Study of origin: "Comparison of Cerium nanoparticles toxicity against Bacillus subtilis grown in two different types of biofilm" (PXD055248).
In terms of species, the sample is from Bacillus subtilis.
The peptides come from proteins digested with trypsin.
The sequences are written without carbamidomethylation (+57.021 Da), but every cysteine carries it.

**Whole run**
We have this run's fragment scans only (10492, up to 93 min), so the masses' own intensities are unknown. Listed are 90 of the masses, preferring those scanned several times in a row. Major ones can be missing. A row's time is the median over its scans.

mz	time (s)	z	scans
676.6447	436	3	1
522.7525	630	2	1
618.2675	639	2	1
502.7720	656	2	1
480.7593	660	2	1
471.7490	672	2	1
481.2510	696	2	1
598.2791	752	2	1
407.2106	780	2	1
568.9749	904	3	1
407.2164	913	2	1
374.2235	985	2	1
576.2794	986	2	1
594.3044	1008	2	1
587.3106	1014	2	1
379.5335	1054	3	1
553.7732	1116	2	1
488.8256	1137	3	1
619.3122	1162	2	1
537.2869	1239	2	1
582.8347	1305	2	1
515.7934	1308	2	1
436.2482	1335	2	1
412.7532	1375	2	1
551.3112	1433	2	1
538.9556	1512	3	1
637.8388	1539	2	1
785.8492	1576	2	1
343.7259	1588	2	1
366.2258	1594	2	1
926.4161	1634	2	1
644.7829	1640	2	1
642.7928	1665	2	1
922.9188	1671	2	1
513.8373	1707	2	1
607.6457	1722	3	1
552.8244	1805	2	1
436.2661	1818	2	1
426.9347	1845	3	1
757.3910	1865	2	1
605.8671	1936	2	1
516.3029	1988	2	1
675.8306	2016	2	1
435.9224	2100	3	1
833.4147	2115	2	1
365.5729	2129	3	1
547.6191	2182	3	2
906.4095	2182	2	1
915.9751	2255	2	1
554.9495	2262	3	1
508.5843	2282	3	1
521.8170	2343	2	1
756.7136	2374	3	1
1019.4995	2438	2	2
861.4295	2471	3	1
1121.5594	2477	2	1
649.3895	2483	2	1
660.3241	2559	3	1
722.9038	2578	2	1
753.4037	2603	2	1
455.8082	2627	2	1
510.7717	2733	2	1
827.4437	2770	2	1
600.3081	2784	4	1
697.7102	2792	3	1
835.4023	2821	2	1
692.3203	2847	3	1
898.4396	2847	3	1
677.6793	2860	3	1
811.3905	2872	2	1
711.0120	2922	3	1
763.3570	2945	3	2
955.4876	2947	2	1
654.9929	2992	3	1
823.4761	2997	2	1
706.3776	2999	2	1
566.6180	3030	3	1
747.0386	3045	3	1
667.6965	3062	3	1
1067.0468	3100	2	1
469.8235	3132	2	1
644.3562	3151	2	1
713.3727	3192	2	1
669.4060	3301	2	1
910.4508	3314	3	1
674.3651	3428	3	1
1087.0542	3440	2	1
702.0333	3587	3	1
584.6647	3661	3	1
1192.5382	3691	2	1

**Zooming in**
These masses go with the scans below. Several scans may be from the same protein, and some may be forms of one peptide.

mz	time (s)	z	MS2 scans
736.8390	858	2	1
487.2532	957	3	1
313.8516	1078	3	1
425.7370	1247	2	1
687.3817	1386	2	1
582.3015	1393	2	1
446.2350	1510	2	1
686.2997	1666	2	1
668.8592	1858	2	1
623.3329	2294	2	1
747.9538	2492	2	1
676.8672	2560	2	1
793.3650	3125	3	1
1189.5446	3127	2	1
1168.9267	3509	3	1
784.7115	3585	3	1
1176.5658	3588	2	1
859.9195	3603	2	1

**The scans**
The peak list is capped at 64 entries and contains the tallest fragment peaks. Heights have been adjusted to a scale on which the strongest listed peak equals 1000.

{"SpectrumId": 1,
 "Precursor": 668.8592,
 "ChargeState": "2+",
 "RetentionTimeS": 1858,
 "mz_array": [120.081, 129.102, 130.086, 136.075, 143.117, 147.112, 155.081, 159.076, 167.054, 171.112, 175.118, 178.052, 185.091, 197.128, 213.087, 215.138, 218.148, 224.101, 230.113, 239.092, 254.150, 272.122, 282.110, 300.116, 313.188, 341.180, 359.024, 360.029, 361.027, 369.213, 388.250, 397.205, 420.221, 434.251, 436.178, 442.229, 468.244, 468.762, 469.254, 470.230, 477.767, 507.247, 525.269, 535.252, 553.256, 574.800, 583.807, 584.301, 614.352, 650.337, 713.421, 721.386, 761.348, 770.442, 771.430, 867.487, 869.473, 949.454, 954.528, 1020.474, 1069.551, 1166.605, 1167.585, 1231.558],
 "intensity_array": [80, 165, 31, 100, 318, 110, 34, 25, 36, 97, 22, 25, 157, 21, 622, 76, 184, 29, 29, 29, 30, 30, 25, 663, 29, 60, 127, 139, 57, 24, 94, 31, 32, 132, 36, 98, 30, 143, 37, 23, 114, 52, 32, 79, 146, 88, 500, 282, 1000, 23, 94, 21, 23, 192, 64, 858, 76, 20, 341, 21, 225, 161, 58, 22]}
Peak labels: 147.11 y1, 218.15 y2, 388.25 y4, 614.35 y6, 713.42 y7, 770.44 y8, 867.49 y9, 434.25 y9++, 954.53 y10, 477.77 y10++, 1069.55 y11, 1166.61 y12, 583.81 y12++, 171.11 b2, 470.23 b5, 949.45 b10, 129.10 y1-H2O, 130.09 y1-NH3, 468.76 y10-H2O++, 469.25 y10-NH3++, 574.80 y12-H2O++, 143.12 a2, 442.23 a5, 155.08 internal PG, 185.09 internal SP, 197.13 internal VP, 213.09 internal PD, 254.15 internal PGV, 341.18 internal SPGV, 468.24 internal PEGIA
Candidate peptides:
1. GLPDSPGVPEGIAK: high
Protein: Glutamate-1-semialdehyde 2,1-aminomutase (hemL, P30949)

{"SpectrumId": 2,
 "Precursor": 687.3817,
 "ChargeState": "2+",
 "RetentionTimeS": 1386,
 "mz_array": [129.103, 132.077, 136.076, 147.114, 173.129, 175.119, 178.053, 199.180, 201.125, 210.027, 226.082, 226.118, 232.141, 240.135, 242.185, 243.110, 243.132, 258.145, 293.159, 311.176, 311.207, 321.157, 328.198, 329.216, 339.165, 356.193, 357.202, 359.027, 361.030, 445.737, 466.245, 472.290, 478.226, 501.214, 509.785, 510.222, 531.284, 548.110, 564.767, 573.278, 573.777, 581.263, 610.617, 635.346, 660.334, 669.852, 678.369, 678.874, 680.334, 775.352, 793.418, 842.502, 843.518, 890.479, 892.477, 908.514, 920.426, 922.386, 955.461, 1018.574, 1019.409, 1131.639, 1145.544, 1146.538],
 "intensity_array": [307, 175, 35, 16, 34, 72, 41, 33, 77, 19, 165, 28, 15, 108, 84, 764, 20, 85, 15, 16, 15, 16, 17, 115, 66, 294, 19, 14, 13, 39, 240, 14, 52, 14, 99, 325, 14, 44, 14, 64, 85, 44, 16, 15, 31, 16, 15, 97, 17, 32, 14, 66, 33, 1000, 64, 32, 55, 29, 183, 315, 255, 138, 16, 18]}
Peak labels: 175.12 y1, 466.25 y4, 581.26 y5, 680.33 y6, 793.42 y7, 890.48 y8, 445.74 y8++, 1018.57 y9, 509.79 y9++, 1131.64 y10, 243.11 b2, 356.19 b3, 908.51 b8, 321.16 y2-NH3, 226.08 b2-NH3, 339.17 b3-NH3, 328.20 a3, 678.37 prec-H2O++, 678.87 prec-NH3++, 242.19 internal IK, 136.08 immonium Y
Candidate peptides:
1. NQIKPLVDAGYR: high
Protein: AB hydrolase superfamily protein YfhM (yfhM, O31581)

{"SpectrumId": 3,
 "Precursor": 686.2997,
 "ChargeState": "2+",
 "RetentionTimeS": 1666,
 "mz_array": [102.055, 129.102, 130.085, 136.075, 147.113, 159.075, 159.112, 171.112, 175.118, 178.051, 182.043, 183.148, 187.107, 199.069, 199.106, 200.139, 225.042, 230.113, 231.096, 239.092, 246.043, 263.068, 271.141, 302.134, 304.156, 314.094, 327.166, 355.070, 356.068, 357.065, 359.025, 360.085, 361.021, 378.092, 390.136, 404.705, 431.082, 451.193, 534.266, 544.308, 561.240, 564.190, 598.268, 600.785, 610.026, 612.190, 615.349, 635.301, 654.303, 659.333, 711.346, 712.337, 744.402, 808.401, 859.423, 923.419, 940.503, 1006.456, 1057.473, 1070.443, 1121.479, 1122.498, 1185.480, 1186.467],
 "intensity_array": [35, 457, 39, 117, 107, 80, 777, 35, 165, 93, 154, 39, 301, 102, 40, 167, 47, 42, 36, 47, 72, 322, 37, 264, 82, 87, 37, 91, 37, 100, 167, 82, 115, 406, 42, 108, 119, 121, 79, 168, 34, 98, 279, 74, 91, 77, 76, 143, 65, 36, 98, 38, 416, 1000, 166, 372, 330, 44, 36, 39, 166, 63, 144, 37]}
Peak labels: 175.12 y1, 304.16 y2, 451.19 y3, 598.27 y4, 711.35 y5, 808.40 y6, 404.71 y6++, 923.42 y7, 1070.44 y8, 1185.48 y9, 187.11 b2, 302.13 b3, 564.19 b5, 534.27 y4-CH4SO, 744.40 y6-CH4SO, 859.42 y7-CH4SO, 1006.46 y8-CH4SO, 159.11 a2, 263.07 internal DM[+15.9949], 378.09 internal DM[+15.9949]D, 102.06 immonium E
Candidate peptides:
1. SVDM[+15.9949]DPIFM[+15.9949]ER: high
Protein: Glutamate-1-semialdehyde 2,1-aminomutase (hemL, P30949)

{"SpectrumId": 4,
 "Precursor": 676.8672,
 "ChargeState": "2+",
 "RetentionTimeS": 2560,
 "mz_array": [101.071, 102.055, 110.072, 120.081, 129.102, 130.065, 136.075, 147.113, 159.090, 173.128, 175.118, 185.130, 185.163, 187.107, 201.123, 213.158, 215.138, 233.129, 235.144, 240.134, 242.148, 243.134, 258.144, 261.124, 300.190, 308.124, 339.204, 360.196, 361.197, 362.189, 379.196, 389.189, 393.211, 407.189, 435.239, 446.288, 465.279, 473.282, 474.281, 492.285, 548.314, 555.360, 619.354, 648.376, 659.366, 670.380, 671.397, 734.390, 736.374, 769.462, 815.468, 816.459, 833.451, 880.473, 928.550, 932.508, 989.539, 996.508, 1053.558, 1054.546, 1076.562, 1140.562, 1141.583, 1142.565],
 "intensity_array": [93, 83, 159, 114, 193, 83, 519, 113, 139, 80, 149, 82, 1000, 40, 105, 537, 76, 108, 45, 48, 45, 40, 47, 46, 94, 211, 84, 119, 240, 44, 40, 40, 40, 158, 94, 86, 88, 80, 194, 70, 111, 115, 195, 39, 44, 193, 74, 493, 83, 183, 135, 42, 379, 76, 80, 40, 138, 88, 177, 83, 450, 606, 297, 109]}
Peak labels: 175.12 y1, 435.24 y3, 548.31 y4, 734.39 y6, 833.45 y7, 996.51 y8, 1053.56 y9, 1140.56 y10, 213.16 b2, 300.19 b3, 619.35 b6, 555.36 y5-CH4SO, 670.38 y6-CH4SO, 989.54 y9-CH4SO, 1076.56 y10-CH4SO, 339.20 b4-H2O, 185.16 a2, 173.13 internal LS-CO, 185.13 internal AI, 201.12 internal LS, 233.13 internal IM[+15.9949]-CO, 240.13 internal LSG-H2O, 258.14 internal LSG, 261.12 internal IM[+15.9949], 308.12 internal SGY, 407.19 internal SGYV, 136.08 immonium Y
Candidate peptides:
1. VLSGYVDAIM[+15.9949]IR: high
Protein: Ornithine carbamoyltransferase (argF, P18186)

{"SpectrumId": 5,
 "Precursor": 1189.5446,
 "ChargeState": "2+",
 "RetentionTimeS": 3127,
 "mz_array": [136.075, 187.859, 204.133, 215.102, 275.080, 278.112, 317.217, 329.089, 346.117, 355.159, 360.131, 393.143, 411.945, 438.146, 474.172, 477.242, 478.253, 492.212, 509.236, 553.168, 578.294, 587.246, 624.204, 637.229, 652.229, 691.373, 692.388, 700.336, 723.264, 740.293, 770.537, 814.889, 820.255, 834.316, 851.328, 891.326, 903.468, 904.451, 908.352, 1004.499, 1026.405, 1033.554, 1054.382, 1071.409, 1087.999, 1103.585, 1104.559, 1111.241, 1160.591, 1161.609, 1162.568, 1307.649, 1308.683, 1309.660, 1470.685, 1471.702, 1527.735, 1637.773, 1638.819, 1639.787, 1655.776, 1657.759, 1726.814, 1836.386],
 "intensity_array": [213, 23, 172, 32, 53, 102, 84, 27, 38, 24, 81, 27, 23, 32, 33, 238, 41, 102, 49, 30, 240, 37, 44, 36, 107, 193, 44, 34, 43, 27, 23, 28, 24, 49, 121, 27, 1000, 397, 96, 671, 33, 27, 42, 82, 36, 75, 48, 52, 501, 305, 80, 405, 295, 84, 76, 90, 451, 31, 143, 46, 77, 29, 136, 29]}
Peak labels: 204.13 y2, 317.22 y3, 477.24 y4, 578.29 y5, 691.37 y6, 903.47 y8, 1004.50 y9, 1103.59 y10, 1160.59 y11, 1307.65 y12, 1527.74 y14, 1655.78 y15, 1726.81 y16, 215.10 b2, 492.21 b4, 652.23 b5, 723.26 b6, 851.33 b7, 908.35 b8, 1071.41 b9, 1637.77 y15-H2O, 834.32 b7-NH3, 891.33 b8-NH3, 1054.38 b9-NH3, 275.08 internal NC, 278.11 internal YN, 346.12 internal NCA, 360.13 internal CAQ, 474.17 internal NCAQ, 553.17 internal DYNC, 587.25 internal PDLTC, 136.08 immonium Y
Candidate peptides:
1. VDYNCAQGYFGVTPDLTCLGK: high
Protein: Glutamate-1-semialdehyde 2,1-aminomutase (hemL, P30949)

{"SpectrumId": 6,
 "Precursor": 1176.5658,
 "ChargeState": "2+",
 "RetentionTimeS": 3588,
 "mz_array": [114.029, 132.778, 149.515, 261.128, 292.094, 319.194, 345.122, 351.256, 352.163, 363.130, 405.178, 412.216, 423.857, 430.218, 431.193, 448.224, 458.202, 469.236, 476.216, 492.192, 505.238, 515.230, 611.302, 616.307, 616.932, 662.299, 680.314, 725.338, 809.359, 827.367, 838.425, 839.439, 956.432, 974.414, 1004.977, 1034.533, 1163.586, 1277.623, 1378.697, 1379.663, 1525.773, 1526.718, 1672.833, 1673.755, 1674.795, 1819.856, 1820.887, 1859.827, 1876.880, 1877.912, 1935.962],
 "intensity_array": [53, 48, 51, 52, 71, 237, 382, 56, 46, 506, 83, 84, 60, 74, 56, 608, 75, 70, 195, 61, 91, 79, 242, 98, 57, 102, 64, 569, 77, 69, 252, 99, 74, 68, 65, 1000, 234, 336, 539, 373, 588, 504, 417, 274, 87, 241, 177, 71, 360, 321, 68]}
Peak labels: 319.19 y3, 611.30 y5, 725.34 y6, 838.43 y7, 1034.53 y9, 1163.59 y10, 1277.62 y11, 1378.70 y12, 1525.77 y13, 1672.83 y14, 1819.86 y15, 1876.88 y16, 363.13 b4, 476.22 b5, 680.31 b7, 827.37 b8, 430.22 y4-H2O, 345.12 b4-H2O, 412.22 b5-CH4SO, 458.20 b5-H2O, 469.24 b6-CH4SO, 515.23 b6-H2O, 616.31 b7-CH4SO, 662.30 b7-H2O, 809.36 b8-H2O, 956.43 b9-H2O, 292.09 internal GSM[+15.9949], 352.16 internal GFF, 405.18 internal GSM[+15.9949]I
Candidate peptides:
1. AGSM[+15.9949]IGFFFTNEPVINYETAK: high
Protein: Glutamate-1-semialdehyde 2,1-aminomutase (hemL, P30949)

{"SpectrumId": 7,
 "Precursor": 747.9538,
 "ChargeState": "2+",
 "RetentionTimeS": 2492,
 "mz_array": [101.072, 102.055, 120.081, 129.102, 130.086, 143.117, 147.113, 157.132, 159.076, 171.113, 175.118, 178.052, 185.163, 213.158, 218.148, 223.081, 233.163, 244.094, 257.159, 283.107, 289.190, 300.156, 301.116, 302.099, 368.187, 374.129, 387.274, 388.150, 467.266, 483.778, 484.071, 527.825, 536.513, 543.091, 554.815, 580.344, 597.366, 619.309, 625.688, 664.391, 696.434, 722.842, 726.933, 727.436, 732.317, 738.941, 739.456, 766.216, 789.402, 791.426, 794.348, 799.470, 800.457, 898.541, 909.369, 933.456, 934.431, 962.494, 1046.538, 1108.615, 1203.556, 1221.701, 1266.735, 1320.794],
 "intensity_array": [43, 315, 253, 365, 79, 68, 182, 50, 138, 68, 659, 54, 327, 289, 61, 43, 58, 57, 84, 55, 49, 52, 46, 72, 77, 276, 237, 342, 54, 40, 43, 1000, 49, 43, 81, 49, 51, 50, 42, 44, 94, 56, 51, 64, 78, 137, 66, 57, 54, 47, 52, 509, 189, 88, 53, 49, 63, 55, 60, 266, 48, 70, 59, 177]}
Peak labels: 175.12 y1, 387.27 y3, 799.47 y7, 898.54 y8, 527.83 y9++, 213.16 b2, 597.37 b5, 696.43 b6, 1108.62 b10, 554.82 b10++, 1221.70 b11, 1320.79 b12, 257.16 y2-NH3, 580.34 b5-NH3, 185.16 a2, 738.94 prec-H2O++, 102.06 immonium E
Candidate peptides:
1. LVIDRVPSVEIVR: high
Protein: Glutamate-1-semialdehyde 2,1-aminomutase (hemL, P30949)

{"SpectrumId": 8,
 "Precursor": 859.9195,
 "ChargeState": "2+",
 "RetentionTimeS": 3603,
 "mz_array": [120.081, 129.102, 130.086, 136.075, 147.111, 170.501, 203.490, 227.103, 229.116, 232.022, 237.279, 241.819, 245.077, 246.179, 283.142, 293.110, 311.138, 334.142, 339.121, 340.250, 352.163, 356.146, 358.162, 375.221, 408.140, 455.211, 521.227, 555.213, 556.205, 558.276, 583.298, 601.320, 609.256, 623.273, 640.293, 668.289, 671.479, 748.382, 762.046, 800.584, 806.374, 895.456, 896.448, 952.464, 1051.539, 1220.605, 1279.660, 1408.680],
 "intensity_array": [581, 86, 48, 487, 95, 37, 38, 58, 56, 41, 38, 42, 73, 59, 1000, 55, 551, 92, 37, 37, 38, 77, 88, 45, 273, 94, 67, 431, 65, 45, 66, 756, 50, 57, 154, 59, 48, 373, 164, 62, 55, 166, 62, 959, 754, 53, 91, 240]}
Peak labels: 147.11 y1, 246.18 y2, 375.22 y3, 601.32 y5, 748.38 y6, 895.46 y7, 952.46 y8, 1051.54 y9, 1279.66 y11, 1408.68 y12, 311.14 b2, 555.21 b4, 668.29 b5, 129.10 y1-H2O, 130.09 y1-NH3, 583.30 y5-H2O, 806.37 b7-H2O, 283.14 a2, 640.29 a5, 227.10 internal PE, 229.12 internal DI, 245.08 internal ED, 293.11 internal YE, 352.16 internal GFF, 356.15 internal PEE, 408.14 internal YED, 455.21 internal PEEV, 120.08 immonium F, 136.08 immonium Y
Candidate peptides:
1. FYEDIVGFFPEEVK: high
Protein: Uncharacterized protein YydD (yydD, Q45598)

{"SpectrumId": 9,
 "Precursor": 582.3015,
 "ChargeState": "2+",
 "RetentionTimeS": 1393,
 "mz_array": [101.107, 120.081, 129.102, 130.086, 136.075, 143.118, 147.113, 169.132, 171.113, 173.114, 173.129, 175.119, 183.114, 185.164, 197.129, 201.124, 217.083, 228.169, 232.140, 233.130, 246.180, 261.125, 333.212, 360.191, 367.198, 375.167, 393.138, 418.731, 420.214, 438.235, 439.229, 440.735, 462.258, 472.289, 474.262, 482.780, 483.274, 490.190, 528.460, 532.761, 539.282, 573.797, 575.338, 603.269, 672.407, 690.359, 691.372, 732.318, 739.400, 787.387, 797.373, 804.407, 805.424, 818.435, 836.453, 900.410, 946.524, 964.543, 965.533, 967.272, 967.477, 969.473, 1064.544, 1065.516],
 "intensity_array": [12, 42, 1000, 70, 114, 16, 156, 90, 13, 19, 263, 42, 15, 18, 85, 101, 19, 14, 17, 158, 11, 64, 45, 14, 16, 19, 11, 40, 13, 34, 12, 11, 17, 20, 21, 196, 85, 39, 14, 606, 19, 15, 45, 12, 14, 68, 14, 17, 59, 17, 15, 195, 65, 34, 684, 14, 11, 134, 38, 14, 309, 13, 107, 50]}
Peak labels: 147.11 y1, 246.18 y2, 333.21 y3, 462.26 y4, 575.34 y5, 690.36 y6, 804.41 y7, 967.48 y8, 1064.54 y9, 532.76 y9++, 197.13 b2, 360.19 b3, 129.10 y1-H2O, 130.09 y1-NH3, 228.17 y2-H2O, 787.39 y7-NH3, 900.41 b8-H2O, 169.13 a2, 573.80 prec-NH3++, 375.17 internal PYN, 393.14 internal YND, 490.19 internal PYND, 732.32 internal PYNDLE, 101.11 immonium K, 136.08 immonium Y
Candidate peptides:
1. VPYNDLESVK: high
Protein: Glutamate-1-semialdehyde 2,1-aminomutase (hemL, P30949)

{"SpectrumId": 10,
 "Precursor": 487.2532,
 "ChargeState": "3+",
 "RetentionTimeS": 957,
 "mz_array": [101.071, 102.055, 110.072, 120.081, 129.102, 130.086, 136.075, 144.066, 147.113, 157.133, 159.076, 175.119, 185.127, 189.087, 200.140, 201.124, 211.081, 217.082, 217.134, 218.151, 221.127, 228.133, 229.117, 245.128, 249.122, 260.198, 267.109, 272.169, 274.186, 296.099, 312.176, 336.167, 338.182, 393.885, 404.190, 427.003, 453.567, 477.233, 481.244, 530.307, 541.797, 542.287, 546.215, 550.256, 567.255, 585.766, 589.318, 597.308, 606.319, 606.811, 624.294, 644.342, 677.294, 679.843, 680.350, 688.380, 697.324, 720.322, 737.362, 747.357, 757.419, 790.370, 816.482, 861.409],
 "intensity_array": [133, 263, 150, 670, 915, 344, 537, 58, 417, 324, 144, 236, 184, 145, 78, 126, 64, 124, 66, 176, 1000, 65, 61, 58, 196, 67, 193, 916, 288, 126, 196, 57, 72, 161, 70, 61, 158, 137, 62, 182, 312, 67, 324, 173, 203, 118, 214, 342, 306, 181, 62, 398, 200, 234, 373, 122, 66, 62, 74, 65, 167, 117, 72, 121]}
Peak labels: 147.11 y1, 218.15 y2, 589.32 y5, 688.38 y6, 816.48 y7, 541.80 y9++, 606.32 y10++, 679.84 y11++, 453.57 y11+++, 249.12 b2, 129.10 y1-H2O, 130.09 y1-NH3, 200.14 y2-H2O, 201.12 y2-NH3, 597.31 y10-H2O++, 221.13 a2, 481.24 prec-H2O+++, 102.06 immonium E, 110.07 immonium H, 120.08 immonium F, 680.35 y11++ 13C
Candidate peptides:
1. TFEHEKVEELAK: high
Protein: Ornithine carbamoyltransferase (argF, P18186)

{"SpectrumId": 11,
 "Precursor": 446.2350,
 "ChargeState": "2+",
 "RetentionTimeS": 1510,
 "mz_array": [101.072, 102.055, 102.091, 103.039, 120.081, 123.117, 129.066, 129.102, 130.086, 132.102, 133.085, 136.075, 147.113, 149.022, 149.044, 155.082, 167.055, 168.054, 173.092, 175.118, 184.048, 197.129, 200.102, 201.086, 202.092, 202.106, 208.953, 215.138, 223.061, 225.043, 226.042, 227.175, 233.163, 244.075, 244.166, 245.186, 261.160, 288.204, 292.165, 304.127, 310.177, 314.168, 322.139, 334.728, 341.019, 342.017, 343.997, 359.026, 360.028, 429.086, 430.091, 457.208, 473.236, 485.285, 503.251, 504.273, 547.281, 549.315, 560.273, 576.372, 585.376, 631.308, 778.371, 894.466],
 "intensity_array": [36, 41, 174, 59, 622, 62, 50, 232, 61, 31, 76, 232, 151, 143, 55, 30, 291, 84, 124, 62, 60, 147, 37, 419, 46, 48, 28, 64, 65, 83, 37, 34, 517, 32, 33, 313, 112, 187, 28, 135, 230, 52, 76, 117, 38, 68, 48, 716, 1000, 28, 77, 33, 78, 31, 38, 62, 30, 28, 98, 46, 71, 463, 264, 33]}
Peak labels: 147.11 y1, 310.18 y2, 473.24 y3, 560.27 y4, 631.31 y5, 778.37 y6, 261.16 b2, 129.10 y1-H2O, 130.09 y1-NH3, 292.17 y2-H2O, 233.16 a2, 304.13 internal ASY-H2O, 322.14 internal ASY, 120.08 immonium F, 136.08 immonium Y
Candidate peptides:
1. LFASYYK: high
Protein: Glutamate-1-semialdehyde 2,1-aminomutase (hemL, P30949)

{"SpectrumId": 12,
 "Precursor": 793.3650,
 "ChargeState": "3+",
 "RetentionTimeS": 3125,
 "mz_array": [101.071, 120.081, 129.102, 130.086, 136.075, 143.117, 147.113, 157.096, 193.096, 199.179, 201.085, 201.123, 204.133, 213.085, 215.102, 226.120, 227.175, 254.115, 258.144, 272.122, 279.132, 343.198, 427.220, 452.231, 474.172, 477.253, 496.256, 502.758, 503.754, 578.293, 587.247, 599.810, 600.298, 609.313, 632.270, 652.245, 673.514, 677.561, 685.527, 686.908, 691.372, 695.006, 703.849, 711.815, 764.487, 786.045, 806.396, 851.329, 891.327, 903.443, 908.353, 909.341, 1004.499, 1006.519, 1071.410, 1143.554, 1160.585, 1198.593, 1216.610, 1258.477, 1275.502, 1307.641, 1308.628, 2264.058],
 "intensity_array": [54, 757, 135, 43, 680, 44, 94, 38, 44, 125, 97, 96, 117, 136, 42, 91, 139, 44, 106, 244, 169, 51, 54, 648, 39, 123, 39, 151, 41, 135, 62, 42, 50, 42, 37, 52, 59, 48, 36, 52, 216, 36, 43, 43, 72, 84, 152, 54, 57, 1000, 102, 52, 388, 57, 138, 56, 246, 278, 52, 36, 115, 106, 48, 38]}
Same neutral mass as scan 5, at another charge and at about the same time. The peaks in common include that scan's b9, y2, y4, y5, y6, y9, y11 and y12.
Peak labels: 147.11 y1, 204.13 y2, 477.25 y4, 578.29 y5, 691.37 y6, 806.40 y7, 903.44 y8, 452.23 y8++, 1004.50 y9, 502.76 y9++, 1160.59 y11, 1307.64 y12, 215.10 b2, 652.25 b5, 851.33 b7, 908.35 b8, 1071.41 b9, 1275.50 b11, 129.10 y1-H2O, 130.09 y1-NH3, 1143.55 y11-NH3, 891.33 b8-NH3, 1258.48 b11-NH3, 157.10 internal GV, 201.12 internal VT, 213.09 internal PD, 258.14 internal GVT, 474.17 internal NCAQ, 587.25 internal PDLTC, 101.07 immonium Q, 120.08 immonium F, 136.08 immonium Y
Candidate peptides:
1. VDYNCAQGYFGVTPDLTCLGK: high
Protein: Glutamate-1-semialdehyde 2,1-aminomutase (hemL, P30949)

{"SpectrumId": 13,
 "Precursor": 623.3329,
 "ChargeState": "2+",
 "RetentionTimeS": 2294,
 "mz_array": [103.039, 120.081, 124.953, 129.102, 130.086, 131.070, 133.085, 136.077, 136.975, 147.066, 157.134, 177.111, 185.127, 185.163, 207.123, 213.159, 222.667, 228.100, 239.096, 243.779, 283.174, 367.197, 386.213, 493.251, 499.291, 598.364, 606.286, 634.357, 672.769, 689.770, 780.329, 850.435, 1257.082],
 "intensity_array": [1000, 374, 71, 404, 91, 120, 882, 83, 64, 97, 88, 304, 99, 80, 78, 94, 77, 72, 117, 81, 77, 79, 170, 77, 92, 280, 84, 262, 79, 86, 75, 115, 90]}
Peak labels: 386.21 y3, 499.29 y4, 598.36 y5, 120.08 immonium F
Candidate peptides:
1. TGFNDIVLPNR: medium
Protein: Uncharacterized protein YydD (yydD, Q45598), if the peptide is right

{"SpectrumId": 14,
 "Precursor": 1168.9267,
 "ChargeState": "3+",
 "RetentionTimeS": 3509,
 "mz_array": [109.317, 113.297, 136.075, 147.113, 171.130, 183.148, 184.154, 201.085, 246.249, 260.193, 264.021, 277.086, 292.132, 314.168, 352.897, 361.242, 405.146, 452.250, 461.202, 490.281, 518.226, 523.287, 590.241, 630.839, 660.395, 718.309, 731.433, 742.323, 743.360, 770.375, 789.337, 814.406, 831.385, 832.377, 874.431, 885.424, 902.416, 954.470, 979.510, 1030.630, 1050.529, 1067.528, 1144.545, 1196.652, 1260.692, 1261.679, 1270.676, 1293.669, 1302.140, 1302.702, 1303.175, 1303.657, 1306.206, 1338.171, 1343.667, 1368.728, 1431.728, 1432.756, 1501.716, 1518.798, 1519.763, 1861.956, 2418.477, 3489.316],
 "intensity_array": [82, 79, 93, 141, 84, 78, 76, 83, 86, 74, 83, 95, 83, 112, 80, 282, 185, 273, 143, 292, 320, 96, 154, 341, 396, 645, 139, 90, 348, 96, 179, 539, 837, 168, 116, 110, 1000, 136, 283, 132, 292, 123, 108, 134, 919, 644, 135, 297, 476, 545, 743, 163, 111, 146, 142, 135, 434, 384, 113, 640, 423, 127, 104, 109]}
Peak labels: 147.11 y1, 260.19 y2, 361.24 y3, 490.28 y4, 660.40 y6, 731.43 y7, 979.51 y9, 1050.53 y10, 1260.69 y12, 630.84 y12++, 1431.73 y14, 1518.80 y15, 1302.14 y26++, 201.09 b2, 314.17 b3, 461.20 b4, 590.24 b5, 718.31 b6, 831.39 b7, 902.42 b8, 1501.72 y15-NH3, 1067.53 y21-H2O++, 1293.67 y26-NH3++, 874.43 a8, 277.09 internal M[+15.9949]E, 452.25 internal PSGPI, 518.23 internal IM[+15.9949]EQ, 136.08 immonium Y
Candidate peptides:
1. AEIM[+15.9949]EQIAPSGPIYQAGTLSGNPLAM[+15.9949]TAGLETLK: high
Protein: Glutamate-1-semialdehyde 2,1-aminomutase (hemL, P30949)

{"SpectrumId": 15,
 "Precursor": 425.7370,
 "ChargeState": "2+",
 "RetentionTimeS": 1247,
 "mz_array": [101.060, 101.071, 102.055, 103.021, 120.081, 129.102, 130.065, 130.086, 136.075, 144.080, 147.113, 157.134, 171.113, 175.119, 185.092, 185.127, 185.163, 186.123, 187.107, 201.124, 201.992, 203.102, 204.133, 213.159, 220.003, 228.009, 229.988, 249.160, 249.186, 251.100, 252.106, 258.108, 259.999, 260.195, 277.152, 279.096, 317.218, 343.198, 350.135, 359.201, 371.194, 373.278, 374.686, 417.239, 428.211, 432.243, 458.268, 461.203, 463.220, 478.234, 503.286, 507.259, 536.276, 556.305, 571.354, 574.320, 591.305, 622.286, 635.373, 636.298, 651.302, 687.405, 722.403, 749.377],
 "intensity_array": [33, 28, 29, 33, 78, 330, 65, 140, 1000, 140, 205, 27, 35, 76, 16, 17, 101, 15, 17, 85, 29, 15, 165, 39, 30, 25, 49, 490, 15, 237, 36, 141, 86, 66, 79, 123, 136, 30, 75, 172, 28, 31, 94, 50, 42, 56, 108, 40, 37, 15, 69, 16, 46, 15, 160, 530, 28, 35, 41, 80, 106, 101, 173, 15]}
Peak labels: 147.11 y1, 204.13 y2, 317.22 y3, 432.24 y4, 503.29 y5, 574.32 y6, 687.41 y7, 277.15 b2, 129.10 y1-H2O, 130.09 y1-NH3, 186.12 y2-H2O, 187.11 y2-NH3, 556.31 y6-H2O, 249.16 a2, 157.13 internal LA-CO, 171.11 internal LG, 185.13 internal LA, 258.11 internal AAD, 371.19 internal LAAD, 136.08 immonium Y
Candidate peptides:
1. YLAADLGK: high
Protein: Enoyl-[acyl-carrier-protein] reductase [NADH] FabI (fabI, P54616)

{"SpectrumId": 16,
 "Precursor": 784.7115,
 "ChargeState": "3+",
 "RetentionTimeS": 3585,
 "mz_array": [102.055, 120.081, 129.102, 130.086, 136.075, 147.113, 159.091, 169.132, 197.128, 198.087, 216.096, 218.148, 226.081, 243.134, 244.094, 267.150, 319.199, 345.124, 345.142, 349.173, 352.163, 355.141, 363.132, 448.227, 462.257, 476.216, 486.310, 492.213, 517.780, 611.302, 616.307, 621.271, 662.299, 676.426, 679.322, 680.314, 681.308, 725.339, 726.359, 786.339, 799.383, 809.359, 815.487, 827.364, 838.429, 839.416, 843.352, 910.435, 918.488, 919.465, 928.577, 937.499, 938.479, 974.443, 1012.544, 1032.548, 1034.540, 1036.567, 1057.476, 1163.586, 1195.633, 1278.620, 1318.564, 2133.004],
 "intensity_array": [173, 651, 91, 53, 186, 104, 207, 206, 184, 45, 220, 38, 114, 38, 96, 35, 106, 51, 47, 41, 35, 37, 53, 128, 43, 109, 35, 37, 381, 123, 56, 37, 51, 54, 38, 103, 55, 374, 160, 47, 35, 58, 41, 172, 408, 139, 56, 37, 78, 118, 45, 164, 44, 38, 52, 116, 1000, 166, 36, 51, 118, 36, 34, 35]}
Same neutral mass as scan 6, at another charge and at about the same time. The peaks in common include that scan's b7, b8, y3, y5, y6, y7, y9 and y10.
Peak labels: 147.11 y1, 218.15 y2, 319.20 y3, 611.30 y5, 725.34 y6, 838.43 y7, 937.50 y8, 1034.54 y9, 517.78 y9++, 1163.59 y10, 910.44 y15++, 216.10 b3, 363.13 b4, 476.22 b5, 680.31 b7, 827.36 b8, 974.44 b9, 1318.56 b12, 129.10 y1-H2O, 130.09 y1-NH3, 198.09 b3-H2O, 345.12 b4-H2O, 616.31 b7-CH4SO, 662.30 b7-H2O, 809.36 b8-H2O, 1057.48 b10-H2O, 799.38 a8, 169.13 internal PV-CO, 197.13 internal PV, 226.08 internal NE-H2O, 244.09 internal NE, 345.14 internal TNE, 352.16 internal GFF, 102.06 immonium E, 120.08 immonium F, 136.08 immonium Y
Candidate peptides:
1. AGSM[+15.9949]IGFFFTNEPVINYETAK: high
Protein: Glutamate-1-semialdehyde 2,1-aminomutase (hemL, P30949)

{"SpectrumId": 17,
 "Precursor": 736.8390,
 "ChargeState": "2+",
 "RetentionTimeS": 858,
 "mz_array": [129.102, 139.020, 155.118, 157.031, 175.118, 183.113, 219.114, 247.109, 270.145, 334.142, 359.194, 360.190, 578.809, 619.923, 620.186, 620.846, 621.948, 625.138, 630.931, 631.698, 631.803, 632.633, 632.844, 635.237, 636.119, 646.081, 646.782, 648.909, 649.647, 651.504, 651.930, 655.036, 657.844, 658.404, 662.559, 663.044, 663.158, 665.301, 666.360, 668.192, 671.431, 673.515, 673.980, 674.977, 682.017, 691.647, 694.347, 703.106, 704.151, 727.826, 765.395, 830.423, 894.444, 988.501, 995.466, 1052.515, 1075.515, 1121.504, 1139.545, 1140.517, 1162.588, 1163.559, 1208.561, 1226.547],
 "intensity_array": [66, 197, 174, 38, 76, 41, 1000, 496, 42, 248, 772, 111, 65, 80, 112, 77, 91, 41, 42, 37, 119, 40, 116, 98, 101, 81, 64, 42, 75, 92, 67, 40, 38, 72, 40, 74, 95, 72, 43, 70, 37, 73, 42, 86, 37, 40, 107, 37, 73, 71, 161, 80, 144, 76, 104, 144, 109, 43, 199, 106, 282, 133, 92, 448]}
Peak labels: 175.12 y1, 694.35 y6, 765.40 y7, 894.44 y8, 995.47 y9, 1052.52 y10, 1139.55 y11, 1226.55 y12, 247.11 b2, 334.14 b3, 988.50 y10-CH4SO, 1121.50 y11-H2O, 1208.56 y12-H2O, 183.11 b2-CH4SO, 270.15 b3-CH4SO, 219.11 a2, 727.83 prec-H2O++
Candidate peptides:
1. M[+15.9949]VSSGTEATM[+15.9949]SALR: high
Protein: Glutamate-1-semialdehyde 2,1-aminomutase (hemL, P30949)

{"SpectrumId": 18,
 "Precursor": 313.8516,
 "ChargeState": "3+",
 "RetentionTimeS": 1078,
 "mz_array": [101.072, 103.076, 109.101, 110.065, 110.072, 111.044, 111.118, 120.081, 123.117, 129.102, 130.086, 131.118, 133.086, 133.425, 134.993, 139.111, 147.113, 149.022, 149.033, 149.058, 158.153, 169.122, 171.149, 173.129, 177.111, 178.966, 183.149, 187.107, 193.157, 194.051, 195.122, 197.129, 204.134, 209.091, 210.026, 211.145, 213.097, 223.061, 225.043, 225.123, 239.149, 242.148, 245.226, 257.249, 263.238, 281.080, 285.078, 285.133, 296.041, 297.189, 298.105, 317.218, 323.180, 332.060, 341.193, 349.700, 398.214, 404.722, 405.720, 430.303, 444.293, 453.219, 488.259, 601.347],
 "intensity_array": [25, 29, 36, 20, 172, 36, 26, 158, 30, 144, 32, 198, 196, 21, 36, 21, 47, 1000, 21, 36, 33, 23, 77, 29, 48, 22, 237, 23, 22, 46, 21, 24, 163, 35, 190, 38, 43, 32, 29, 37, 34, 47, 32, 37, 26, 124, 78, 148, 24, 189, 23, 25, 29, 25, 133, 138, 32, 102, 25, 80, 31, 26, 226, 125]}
Peak labels: 147.11 y1, 204.13 y2, 341.19 y3, 488.26 y4, 601.35 y5, 349.70 y6++, 242.15 b2, 129.10 y1-H2O, 130.09 y1-NH3, 187.11 y2-NH3, 323.18 y3-H2O, 225.12 b2-NH3, 101.07 immonium Q, 110.07 immonium H, 120.08 immonium F
Candidate peptides:
1. IQPIFHGK: high
Protein: Ornithine carbamoyltransferase (argF, P18186)

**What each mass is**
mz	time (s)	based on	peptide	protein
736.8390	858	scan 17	M[+15.9949]VSSGTEATM[+15.9949]SALR	hemL
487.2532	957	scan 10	TFEHEKVEELAK	argF
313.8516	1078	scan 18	IQPIFHGK	argF
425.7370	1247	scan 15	YLAADLGK	fabI
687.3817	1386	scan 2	NQIKPLVDAGYR	yfhM
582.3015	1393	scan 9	VPYNDLESVK	hemL
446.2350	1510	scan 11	LFASYYK	hemL
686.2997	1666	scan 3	SVDM[+15.9949]DPIFM[+15.9949]ER	hemL
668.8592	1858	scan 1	GLPDSPGVPEGIAK	hemL
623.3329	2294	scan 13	TGFNDIVLPNR (uncertain)	yydD, if the peptide is right
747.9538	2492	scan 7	LVIDRVPSVEIVR	hemL
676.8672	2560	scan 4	VLSGYVDAIM[+15.9949]IR	argF
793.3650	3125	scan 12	VDYNCAQGYFGVTPDLTCLGK	hemL
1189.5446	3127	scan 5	VDYNCAQGYFGVTPDLTCLGK	hemL
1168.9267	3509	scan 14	AEIM[+15.9949]EQIAPSGPIYQAGTLSGNPLAM[+15.9949]TAGLETLK	hemL
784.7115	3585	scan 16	AGSM[+15.9949]IGFFFTNEPVINYETAK	hemL
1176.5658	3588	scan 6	AGSM[+15.9949]IGFFFTNEPVINYETAK	hemL
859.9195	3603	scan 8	FYEDIVGFFPEEVK	yydD

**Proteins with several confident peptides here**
- Scans 1, 3, 5, 6, 7, 9, 11, 12, 14, 16 and 17: 9 peptides of Glutamate-1-semialdehyde 2,1-aminomutase (hemL, P30949). These scans cover residues 31-41, 101-127, 164-177, 182-191, 248-268, 283-316, 353-373 and 379-385 of its 430 residues.
- Scans 4, 10 and 18: 3 peptides of Ornithine carbamoyltransferase (argF, P18186). These scans cover residues 40-47 and 97-120 of its 319 residues.